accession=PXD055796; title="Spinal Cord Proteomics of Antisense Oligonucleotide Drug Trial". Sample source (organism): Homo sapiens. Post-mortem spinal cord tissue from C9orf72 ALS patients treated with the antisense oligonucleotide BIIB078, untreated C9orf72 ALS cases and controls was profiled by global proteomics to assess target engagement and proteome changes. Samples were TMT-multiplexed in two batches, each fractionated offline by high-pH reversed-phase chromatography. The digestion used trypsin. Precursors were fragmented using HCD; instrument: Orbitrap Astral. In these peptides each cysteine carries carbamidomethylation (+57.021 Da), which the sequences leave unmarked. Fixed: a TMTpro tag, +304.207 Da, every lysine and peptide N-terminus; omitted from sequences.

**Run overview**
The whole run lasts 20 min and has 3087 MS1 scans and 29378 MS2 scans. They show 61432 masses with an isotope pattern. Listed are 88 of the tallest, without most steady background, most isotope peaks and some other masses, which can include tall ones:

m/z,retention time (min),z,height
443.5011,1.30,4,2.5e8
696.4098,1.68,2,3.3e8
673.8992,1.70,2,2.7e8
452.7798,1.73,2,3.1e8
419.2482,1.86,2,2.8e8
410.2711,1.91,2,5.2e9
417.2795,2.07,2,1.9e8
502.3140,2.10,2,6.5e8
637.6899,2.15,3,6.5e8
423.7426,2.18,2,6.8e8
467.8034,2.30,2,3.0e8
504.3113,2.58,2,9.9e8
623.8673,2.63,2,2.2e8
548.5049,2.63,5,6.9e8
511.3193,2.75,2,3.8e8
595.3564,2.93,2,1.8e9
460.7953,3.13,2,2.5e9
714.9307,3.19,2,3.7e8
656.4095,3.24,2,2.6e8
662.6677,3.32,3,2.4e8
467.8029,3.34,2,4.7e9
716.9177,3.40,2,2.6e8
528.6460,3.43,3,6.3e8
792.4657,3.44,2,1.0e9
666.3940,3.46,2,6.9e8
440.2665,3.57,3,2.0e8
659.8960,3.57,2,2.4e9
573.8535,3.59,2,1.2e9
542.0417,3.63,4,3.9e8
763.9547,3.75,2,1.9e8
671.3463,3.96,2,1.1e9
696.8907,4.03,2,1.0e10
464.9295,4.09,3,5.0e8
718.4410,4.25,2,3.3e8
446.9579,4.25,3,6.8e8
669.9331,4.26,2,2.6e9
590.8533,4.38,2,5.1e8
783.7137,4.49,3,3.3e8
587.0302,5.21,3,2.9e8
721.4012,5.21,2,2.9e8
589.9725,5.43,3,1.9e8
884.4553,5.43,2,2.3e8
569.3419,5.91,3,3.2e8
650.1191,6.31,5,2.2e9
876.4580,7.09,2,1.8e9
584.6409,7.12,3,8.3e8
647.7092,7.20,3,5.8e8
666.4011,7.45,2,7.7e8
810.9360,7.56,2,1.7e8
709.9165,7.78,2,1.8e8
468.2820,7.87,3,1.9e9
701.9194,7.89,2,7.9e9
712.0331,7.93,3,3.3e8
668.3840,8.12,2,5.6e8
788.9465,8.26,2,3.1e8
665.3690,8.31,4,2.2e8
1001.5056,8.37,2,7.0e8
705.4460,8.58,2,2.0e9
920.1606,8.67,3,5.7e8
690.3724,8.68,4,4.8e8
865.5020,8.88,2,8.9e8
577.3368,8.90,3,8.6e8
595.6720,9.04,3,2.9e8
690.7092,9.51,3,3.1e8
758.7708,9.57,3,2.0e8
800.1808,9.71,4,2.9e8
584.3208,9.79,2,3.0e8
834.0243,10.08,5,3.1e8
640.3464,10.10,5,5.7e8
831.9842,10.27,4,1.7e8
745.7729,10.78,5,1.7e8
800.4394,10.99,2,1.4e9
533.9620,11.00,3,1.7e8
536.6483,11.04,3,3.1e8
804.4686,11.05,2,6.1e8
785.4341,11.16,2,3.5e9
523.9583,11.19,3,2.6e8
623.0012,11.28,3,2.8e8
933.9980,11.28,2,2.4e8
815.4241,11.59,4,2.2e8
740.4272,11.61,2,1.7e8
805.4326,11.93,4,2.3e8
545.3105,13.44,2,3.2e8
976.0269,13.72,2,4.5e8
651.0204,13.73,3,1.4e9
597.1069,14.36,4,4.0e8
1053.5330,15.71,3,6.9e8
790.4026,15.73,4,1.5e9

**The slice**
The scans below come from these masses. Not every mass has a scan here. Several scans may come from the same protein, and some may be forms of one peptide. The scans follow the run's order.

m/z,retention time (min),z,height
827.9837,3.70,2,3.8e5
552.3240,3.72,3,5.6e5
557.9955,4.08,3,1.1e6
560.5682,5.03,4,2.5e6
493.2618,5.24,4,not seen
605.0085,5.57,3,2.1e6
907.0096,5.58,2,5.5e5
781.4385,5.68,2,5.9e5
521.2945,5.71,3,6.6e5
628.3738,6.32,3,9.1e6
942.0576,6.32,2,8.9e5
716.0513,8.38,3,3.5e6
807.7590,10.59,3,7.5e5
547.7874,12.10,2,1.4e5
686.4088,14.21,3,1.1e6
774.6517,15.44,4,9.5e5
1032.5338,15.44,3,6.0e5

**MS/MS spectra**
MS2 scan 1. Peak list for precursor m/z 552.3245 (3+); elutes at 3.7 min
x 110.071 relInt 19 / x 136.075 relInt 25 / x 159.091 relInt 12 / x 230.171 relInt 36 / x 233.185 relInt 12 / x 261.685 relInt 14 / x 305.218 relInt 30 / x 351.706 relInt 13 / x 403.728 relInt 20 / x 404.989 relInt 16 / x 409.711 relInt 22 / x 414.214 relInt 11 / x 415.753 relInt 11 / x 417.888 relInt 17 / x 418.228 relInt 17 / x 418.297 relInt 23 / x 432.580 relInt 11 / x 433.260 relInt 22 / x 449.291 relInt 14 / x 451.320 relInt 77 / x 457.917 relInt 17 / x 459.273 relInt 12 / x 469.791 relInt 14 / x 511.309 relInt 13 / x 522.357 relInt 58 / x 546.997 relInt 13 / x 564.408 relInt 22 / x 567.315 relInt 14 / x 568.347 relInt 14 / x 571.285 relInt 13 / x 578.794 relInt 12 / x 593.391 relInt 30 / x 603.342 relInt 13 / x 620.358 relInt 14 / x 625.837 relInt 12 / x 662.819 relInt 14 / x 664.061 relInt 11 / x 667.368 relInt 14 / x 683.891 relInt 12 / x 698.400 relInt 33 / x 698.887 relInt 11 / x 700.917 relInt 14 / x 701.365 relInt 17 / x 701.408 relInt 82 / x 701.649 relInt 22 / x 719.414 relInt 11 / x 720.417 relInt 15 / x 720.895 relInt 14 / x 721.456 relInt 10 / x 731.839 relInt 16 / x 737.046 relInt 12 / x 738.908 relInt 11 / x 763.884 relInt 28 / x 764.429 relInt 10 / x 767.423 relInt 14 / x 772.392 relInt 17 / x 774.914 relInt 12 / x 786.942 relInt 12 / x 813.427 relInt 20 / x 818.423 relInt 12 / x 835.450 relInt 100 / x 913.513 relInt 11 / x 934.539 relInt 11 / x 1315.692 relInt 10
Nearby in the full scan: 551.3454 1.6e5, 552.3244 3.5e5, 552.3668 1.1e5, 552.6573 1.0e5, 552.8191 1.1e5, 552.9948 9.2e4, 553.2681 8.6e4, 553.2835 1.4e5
Ranked matches:
#1 LSNTDVQAAK | 99%
Fragment ions:
- 451.320: y1
- 522.357: y2
- 261.685: y2++
- 593.391: y3
- 721.456: y4
- 418.297: b1
- 720.417: b4
- 835.450: b5
- 459.273: y6-H2O++
- 567.315: y8-NH3++
- 818.423: b5-NH3

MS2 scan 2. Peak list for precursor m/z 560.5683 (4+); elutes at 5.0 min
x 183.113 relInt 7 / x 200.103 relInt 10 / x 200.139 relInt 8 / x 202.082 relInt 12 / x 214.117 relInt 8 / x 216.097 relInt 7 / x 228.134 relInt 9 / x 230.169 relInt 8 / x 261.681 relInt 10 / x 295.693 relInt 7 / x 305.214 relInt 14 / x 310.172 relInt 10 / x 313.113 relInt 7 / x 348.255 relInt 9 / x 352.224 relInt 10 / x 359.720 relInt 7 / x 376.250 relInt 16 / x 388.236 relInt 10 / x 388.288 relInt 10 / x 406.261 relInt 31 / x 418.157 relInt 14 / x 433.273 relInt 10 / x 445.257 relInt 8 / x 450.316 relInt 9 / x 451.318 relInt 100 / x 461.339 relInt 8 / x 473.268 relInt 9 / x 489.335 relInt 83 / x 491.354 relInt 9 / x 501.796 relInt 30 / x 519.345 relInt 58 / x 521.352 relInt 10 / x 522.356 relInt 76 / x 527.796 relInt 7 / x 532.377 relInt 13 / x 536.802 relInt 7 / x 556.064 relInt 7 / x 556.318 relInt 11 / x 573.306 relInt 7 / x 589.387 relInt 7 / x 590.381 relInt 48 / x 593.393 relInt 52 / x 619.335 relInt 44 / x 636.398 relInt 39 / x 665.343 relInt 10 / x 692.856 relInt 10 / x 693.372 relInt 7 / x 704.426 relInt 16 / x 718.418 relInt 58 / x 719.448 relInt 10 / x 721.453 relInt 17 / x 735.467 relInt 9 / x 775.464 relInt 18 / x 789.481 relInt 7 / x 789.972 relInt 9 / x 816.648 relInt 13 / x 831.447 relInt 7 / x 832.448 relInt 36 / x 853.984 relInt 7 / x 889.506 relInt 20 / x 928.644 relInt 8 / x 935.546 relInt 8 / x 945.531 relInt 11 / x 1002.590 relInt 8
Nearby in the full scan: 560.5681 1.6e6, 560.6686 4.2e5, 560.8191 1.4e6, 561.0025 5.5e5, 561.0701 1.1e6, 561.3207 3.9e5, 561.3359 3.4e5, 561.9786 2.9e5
Against scan 1, the neutral mass is about 584.29 Da heavier. Recurring here: that scan's y1, y2, y2++, y3 and y4. Shifted by that mass: that scan's b1 to 1002.590 (b7 here).
Ranked matches:
#1 TIAQGNLSNTDVQAAK | 99%
Fragment ions:
- 451.318: y1
- 522.356: y2
- 261.681: y2++
- 593.393: y3
- 721.453: y4
- 935.546: y6
- 619.335: y9++
- 406.261: b1
- 519.345: b2
- 590.381: b3
- 775.464: b5
- 889.506: b6
- 1002.590: b7
- 704.426: y4-NH3
- 491.354: a2
- 556.064: prec-H2O++++
- 200.103: int AQ
- 200.139: int NL-CO
- 202.082: int SN
- 216.097: int NT
- 228.134: int NL
- 418.157: int SNTD
- 305.214: intact tag
- 556.318: prec-H2O++++ isotope

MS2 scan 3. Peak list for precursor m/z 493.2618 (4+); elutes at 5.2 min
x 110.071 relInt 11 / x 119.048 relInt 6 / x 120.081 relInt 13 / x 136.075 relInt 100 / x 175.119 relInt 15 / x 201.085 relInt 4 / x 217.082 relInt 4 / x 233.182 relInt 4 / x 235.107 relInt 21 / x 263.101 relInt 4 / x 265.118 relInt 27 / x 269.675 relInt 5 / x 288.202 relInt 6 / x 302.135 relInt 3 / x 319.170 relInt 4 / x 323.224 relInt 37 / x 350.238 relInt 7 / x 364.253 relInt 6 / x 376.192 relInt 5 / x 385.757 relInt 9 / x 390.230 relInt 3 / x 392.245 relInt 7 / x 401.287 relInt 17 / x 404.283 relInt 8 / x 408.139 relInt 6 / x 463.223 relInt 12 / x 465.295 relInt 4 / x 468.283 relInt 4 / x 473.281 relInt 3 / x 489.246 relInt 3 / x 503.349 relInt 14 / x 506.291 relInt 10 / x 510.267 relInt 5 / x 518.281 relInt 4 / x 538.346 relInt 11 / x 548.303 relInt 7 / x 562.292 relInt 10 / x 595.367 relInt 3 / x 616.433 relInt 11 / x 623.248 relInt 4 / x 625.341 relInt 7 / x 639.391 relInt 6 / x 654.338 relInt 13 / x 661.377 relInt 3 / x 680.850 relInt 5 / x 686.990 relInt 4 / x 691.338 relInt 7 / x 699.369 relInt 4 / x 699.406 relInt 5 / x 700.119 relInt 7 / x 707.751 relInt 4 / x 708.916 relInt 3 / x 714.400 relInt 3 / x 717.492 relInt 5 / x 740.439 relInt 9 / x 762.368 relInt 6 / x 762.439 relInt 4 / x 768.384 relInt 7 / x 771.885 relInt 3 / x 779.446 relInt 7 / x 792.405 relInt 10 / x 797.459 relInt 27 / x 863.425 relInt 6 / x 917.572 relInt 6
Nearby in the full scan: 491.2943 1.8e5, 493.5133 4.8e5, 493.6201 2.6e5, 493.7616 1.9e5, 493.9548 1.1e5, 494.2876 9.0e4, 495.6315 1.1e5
Ranked matches:
#1 YEDFSNLGTTHLLR | 99%
Fragment ions:
- 175.119: y1
- 288.202: y2
- 401.287: y3
- 538.346: y4
- 269.675: y4++
- 639.391: y5
- 740.439: y6
- 797.459: y7
- 468.283: b1
- 779.446: y7-H2O
- 390.230: y7-H2O++
- 110.071: imm H
- 120.081: imm F
- 136.075: imm Y

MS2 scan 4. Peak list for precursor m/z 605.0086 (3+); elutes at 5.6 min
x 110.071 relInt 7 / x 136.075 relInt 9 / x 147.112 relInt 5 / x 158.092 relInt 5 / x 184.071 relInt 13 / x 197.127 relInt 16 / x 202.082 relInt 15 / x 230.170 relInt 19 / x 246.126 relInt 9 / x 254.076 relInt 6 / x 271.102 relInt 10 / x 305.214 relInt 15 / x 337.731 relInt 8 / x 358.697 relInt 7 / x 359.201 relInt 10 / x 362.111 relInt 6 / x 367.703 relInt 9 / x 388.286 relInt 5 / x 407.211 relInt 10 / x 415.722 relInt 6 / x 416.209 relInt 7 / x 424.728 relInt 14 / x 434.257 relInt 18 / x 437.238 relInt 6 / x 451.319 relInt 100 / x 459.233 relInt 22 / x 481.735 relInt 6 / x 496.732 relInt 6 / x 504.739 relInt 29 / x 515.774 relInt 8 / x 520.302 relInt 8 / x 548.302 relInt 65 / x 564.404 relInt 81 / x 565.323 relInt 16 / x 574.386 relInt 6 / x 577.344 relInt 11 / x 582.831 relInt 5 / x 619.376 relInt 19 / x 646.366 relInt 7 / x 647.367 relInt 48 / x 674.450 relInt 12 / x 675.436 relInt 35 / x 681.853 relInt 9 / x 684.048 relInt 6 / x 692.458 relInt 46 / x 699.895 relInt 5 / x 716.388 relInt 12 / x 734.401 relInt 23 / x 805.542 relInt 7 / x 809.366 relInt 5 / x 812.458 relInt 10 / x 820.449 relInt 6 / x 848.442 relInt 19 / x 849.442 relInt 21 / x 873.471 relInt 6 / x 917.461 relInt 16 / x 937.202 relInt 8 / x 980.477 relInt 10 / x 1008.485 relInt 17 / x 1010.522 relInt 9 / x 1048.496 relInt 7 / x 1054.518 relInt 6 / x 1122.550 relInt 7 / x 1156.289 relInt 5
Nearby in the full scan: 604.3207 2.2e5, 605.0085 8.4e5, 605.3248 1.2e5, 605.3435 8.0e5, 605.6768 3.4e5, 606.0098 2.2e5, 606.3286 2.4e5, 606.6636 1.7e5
Ranked matches:
#1 ENVSNCIQLK | 99%
Fragment ions:
- 451.319: y1
- 564.404: y2
- 692.458: y3
- 805.542: y4
- 434.257: b1
- 548.302: b2
- 647.367: b3
- 734.401: b4
- 848.442: b5
- 674.450: y3-H2O
- 675.436: y3-NH3
- 716.388: b4-H2O
- 520.302: a2
- 619.376: a3
- 820.449: a5
- 184.071: int SN-H2O
- 202.082: int SN
- 362.111: int SNC
- 305.214: intact tag

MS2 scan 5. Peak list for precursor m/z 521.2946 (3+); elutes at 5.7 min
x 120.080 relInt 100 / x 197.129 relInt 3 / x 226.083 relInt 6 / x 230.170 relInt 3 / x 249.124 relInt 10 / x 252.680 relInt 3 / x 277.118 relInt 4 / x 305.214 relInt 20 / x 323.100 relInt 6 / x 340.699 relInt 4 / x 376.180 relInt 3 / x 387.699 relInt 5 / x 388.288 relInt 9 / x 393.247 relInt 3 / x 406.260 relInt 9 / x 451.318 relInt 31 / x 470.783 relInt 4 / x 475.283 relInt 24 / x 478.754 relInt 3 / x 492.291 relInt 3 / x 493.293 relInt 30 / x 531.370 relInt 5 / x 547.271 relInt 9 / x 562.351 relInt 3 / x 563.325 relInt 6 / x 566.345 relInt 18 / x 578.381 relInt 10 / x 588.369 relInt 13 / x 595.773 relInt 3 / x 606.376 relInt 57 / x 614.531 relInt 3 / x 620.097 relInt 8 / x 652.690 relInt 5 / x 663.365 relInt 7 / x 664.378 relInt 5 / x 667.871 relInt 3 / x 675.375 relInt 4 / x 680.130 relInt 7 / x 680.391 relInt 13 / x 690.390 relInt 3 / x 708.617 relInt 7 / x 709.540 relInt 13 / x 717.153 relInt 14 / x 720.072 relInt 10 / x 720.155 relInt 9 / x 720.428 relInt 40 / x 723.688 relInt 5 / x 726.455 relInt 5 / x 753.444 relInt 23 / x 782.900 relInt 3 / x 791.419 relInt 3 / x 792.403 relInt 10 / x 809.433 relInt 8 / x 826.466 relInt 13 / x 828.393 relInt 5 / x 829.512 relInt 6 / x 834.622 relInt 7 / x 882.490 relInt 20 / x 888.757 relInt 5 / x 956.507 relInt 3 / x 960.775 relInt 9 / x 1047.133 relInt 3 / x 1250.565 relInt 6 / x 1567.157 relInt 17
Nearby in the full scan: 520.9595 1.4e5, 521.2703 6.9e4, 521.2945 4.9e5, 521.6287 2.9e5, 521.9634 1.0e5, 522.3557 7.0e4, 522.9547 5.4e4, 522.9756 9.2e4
Ranked matches:
#1 TSLFENDK | 99%
Fragment ions:
- 451.318: y1
- 566.345: y2
- 680.391: y3
- 340.699: y3++
- 809.433: y4
- 956.507: y5
- 478.754: y5++
- 406.260: b1
- 493.293: b2
- 606.376: b3
- 753.444: b4
- 882.490: b5
- 663.365: y3-NH3
- 791.419: y4-H2O
- 792.403: y4-NH3
- 475.283: b2-H2O
- 588.369: b3-H2O
- 578.381: a3
- 249.124: int FE-CO
- 277.118: int FE
- 120.080: imm F
- 305.214: intact tag

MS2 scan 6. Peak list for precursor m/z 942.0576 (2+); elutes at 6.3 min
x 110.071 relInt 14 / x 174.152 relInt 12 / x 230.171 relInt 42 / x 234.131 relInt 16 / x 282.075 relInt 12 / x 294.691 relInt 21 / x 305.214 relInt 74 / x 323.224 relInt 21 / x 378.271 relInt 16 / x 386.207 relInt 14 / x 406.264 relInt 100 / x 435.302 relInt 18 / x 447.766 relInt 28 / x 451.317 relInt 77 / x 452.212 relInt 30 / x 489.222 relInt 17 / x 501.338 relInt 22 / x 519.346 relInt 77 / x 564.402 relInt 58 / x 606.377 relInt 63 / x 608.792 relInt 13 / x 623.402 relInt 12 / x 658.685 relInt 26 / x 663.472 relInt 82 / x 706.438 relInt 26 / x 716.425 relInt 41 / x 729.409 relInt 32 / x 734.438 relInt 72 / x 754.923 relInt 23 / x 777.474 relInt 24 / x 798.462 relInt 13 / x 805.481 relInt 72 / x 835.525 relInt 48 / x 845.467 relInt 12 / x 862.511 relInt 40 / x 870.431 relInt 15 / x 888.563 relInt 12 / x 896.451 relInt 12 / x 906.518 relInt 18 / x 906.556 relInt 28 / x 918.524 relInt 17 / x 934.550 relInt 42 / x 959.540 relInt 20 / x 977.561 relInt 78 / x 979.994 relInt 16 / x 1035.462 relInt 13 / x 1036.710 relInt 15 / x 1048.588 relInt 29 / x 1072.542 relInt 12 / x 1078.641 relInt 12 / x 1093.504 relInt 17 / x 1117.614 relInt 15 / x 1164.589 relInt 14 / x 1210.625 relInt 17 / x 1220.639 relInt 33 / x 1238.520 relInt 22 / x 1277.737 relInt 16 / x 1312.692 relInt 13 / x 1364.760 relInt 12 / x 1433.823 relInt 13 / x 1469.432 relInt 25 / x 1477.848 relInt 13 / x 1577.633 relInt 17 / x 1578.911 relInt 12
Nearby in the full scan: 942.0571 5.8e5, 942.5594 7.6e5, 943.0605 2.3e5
Ranked matches:
#1 TISQATAAGDVIK | 99%
Fragment ions:
- 451.317: y1
- 564.402: y2
- 663.472: y3
- 835.525: y5
- 906.556: y6
- 1078.641: y8
- 1277.737: y10
- 1364.760: y11
- 1477.848: y12
- 406.264: b1
- 519.346: b2
- 606.377: b3
- 734.438: b4
- 805.481: b5
- 906.518: b6
- 977.561: b7
- 1048.588: b8
- 1220.639: b10
- 501.338: b2-H2O
- 716.425: b4-H2O
- 959.540: b7-H2O
- 378.271: a1
- 706.438: a4
- 777.474: a5
- 305.214: intact tag

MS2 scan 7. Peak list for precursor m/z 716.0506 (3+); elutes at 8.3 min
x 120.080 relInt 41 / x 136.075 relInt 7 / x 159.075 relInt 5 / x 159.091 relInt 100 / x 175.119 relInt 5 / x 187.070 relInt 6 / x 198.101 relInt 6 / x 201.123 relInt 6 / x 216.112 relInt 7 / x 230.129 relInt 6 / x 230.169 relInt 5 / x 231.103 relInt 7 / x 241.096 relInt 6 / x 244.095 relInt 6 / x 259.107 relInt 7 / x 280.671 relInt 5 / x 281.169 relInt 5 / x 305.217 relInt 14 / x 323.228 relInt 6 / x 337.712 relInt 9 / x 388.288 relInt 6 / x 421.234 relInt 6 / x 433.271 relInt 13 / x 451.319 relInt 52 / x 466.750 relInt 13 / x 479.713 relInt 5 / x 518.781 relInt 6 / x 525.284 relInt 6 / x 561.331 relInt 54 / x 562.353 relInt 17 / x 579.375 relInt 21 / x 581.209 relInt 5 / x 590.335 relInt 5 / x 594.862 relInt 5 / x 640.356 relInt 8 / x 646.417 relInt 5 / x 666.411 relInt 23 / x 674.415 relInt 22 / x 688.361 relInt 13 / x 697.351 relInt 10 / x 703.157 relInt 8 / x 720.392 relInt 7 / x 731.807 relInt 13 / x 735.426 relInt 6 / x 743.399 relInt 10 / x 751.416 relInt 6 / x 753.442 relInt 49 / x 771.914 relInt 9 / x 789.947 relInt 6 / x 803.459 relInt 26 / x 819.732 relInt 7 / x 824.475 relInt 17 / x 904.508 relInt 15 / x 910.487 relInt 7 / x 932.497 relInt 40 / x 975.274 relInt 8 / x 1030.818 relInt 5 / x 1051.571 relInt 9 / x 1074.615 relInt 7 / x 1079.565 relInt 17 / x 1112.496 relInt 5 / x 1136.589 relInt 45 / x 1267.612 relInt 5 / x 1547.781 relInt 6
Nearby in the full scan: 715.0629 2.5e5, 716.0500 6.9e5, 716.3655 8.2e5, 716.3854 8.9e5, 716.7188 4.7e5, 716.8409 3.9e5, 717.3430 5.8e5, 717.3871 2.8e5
Ranked matches:
#1 QQLEEFGWASSQK | 99%
Fragment ions:
- 451.319: y1
- 579.375: y2
- 666.411: y3
- 753.442: y4
- 824.475: y5
- 433.271: b1
- 561.331: b2
- 674.415: b3
- 803.459: b4
- 932.497: b5
- 1079.565: b6
- 1136.589: b7
- 562.353: y2-NH3
- 735.426: y4-H2O
- 525.284: y7-H2O++
- 646.417: a3
- 904.508: a5
- 1051.571: a6
- 159.075: int AS
- 120.080: imm F
- 159.091: imm W

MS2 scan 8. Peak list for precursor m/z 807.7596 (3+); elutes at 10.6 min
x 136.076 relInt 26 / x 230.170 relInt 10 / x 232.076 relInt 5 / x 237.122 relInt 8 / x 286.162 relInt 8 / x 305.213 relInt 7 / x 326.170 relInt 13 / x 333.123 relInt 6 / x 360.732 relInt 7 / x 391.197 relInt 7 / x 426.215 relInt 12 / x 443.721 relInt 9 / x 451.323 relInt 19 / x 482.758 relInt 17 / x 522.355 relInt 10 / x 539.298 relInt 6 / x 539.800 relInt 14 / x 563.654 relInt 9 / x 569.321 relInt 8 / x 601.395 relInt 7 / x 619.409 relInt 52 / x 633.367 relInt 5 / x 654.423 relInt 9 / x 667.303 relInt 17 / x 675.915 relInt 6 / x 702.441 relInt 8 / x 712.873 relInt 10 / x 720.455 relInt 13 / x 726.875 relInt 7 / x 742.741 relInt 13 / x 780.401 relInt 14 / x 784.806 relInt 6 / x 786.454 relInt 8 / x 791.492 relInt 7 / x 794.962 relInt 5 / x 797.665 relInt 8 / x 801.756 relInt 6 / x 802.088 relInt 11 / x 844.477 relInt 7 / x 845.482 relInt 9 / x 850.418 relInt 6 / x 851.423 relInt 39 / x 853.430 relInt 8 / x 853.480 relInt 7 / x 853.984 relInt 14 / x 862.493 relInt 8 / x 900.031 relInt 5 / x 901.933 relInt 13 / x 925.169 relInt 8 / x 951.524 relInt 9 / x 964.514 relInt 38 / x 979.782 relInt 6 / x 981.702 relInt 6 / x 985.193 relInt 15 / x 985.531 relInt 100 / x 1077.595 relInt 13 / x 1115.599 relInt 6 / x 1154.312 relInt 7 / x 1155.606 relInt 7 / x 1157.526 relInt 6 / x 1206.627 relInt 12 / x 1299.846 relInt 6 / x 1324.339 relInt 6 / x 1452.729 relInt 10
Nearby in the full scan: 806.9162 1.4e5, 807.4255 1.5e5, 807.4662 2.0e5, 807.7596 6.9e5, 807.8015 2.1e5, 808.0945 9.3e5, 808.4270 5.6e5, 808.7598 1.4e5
Ranked matches:
#1 SCDLALLETYCATPAK | 99%
Fragment ions:
- 451.323: y1
- 522.355: y2
- 619.409: y3
- 720.455: y4
- 360.732: y4++
- 791.492: y5
- 951.524: y6
- 667.303: b3
- 851.423: b5
- 964.514: b6
- 1077.595: b7
- 1206.627: b8
- 601.395: y3-H2O
- 702.441: y4-H2O
- 1452.729: b10-H2O
- 801.756: prec-H2O+++
- 802.088: prec-NH3+++
- 333.123: int CAT
- 136.076: imm Y
- 305.213: intact tag

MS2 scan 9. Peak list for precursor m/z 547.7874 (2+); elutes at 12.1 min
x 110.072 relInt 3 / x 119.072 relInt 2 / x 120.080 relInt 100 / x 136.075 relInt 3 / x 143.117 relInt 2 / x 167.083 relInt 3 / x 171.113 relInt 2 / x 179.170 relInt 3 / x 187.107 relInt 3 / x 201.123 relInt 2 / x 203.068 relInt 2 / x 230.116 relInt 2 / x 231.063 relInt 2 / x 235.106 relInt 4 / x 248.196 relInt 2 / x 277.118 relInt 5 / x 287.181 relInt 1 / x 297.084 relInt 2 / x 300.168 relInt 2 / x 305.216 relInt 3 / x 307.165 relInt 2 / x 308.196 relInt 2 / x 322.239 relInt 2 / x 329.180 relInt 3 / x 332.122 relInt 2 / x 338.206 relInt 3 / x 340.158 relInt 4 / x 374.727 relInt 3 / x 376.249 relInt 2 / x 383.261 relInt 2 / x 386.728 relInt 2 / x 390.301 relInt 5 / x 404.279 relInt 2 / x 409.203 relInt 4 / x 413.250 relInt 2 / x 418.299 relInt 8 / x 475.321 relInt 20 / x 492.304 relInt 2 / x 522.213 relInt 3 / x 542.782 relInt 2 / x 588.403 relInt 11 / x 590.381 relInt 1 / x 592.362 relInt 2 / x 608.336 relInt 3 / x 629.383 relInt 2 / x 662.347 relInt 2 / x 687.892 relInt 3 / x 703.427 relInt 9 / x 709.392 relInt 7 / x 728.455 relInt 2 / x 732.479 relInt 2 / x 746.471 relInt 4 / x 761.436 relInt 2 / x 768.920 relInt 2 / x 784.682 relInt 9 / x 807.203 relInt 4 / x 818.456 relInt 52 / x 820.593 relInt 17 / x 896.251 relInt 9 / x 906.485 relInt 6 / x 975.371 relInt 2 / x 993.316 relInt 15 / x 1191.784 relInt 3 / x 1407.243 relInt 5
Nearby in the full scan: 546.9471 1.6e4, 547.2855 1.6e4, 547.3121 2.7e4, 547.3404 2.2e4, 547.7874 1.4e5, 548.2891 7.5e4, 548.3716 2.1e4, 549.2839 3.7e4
Ranked matches: unassigned

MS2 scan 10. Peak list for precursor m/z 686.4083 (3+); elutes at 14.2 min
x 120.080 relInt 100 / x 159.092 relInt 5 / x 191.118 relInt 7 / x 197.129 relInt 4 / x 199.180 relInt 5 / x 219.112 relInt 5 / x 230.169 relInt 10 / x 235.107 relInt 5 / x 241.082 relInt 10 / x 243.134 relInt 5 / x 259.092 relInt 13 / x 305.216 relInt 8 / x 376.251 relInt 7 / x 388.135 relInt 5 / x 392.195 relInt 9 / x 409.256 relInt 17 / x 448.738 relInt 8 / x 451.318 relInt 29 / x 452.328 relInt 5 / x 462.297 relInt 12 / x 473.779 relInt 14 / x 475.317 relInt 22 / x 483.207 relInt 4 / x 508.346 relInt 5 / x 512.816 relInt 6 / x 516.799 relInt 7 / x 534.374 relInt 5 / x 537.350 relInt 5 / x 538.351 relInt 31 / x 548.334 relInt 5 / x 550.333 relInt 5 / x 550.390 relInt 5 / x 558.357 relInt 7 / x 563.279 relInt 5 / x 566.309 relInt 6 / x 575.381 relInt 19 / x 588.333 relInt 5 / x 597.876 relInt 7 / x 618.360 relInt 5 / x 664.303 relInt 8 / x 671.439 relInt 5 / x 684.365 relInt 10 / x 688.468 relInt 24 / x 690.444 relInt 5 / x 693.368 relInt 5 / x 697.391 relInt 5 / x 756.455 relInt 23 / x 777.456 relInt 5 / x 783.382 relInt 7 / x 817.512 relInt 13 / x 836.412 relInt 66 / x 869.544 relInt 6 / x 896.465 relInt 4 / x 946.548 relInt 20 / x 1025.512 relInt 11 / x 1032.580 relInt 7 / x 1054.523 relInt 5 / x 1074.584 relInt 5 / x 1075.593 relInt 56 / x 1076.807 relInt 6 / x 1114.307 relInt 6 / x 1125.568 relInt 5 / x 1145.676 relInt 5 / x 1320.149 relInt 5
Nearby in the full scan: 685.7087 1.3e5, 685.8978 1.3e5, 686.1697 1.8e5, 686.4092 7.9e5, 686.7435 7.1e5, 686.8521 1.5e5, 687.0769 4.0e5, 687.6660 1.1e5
Ranked matches:
#1 DAYELEVLLRVK at M+1 | 60%
#2 something else | 40%
Fragment ions:
- 451.318: y1
- 550.390: y2
- 783.382: b4
- 896.465: b5
- 1025.512: b6
- 305.216: intact tag

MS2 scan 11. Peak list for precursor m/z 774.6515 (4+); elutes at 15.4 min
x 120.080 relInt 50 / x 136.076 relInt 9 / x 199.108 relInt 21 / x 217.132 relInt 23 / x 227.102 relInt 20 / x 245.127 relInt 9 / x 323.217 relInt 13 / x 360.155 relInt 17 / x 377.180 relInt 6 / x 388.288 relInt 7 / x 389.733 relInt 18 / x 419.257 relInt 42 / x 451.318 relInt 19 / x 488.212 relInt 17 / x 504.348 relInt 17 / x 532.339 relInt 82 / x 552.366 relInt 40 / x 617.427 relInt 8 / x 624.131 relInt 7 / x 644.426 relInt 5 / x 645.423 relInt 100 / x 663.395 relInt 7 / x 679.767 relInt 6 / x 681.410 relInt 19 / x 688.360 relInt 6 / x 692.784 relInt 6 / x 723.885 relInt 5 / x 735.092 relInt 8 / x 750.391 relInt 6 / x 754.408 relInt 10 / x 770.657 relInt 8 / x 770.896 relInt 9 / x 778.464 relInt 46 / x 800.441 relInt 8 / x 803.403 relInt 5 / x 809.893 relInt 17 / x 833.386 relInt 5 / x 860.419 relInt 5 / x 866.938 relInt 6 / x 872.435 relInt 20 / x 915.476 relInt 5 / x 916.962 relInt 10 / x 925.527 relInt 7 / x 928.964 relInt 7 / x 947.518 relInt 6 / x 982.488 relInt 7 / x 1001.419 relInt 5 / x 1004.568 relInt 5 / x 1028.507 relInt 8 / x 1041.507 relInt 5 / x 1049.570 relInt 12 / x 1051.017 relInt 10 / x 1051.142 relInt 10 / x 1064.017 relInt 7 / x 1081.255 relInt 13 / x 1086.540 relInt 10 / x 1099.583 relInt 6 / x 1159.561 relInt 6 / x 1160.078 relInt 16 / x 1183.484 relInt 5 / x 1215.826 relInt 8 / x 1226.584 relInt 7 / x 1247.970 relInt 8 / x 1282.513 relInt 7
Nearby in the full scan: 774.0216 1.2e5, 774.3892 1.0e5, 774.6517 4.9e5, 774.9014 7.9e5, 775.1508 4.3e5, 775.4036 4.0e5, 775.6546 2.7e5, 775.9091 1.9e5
Ranked matches:
#1 NLIPFDQMTIEDLNEAFPETK + a sodium ion in place of a proton (+21.982 Da) (site open) | 90%
Fragment ions:
- 451.318: y1
- 552.366: y2
- 681.410: y3
- 778.464: y4
- 389.733: y4++
- 925.527: y5
- 809.893: y11++
- 916.962: y13++
- 982.488: y14++
- 419.257: b1
- 532.339: b2
- 645.423: b3
- 1004.568: b6
- 663.395: y3-H2O
- 504.348: a2
- 617.427: a3
- 199.108: int PE-CO
- 217.132: int PF-CO
- 227.102: int PE
- 245.127: int PF
- 360.155: int PFD
- 488.212: int PFDQ
- 120.080: imm F

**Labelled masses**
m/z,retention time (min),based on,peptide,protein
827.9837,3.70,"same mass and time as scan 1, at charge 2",LSNTDVQAAK,UQCRC2
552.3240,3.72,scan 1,LSNTDVQAAK,UQCRC2
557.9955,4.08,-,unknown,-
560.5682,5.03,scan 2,TIAQGNLSNTDVQAAK,UQCRC2
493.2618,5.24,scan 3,YEDFSNLGTTHLLR,UQCRC2
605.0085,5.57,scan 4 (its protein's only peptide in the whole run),ENVSNCIQLK,MCTS1 (rests on one peptide)
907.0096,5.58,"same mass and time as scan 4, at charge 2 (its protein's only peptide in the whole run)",ENVSNCIQLK,MCTS1 (rests on one peptide)
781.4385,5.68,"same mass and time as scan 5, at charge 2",TSLFENDK,LUZP1
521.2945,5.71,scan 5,TSLFENDK,LUZP1
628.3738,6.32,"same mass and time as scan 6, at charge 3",TISQATAAGDVIK,UQCRC2
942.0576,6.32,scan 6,TISQATAAGDVIK,UQCRC2
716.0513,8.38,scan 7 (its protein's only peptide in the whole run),QQLEEFGWASSQK,DUSP15 (rests on one peptide)
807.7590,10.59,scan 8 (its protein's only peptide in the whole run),SCDLALLETYCATPAK,IGF2 (rests on one peptide)
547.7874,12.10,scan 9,unknown,-
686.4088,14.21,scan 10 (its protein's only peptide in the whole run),DAYELEVLLRVK at M+1 (uncertain),"MPRIP, if the peptide is right (rests on one peptide)"
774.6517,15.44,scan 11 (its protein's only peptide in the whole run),"NLIPFDQMTIEDLNEAFPETK, carrying a sodium ion in place of a proton (+21.982 Da) at an undetermined site",ATP5PD (rests on one peptide)
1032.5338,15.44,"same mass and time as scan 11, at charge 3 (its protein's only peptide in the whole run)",NLIPFDQMTIEDLNEAFPETK with a sodium ion in place of a proton (+21.982 Da); the site is not settled,ATP5PD (rests on one peptide)

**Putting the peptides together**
- Scans 1, 2, 3 and 6: 4 peptides of Cytochrome b-c1 complex subunit 2, mitochondrial (UQCRC2, P22695). These scans cover residues 71-84, 340-352 and 360-375 of its 453 residues.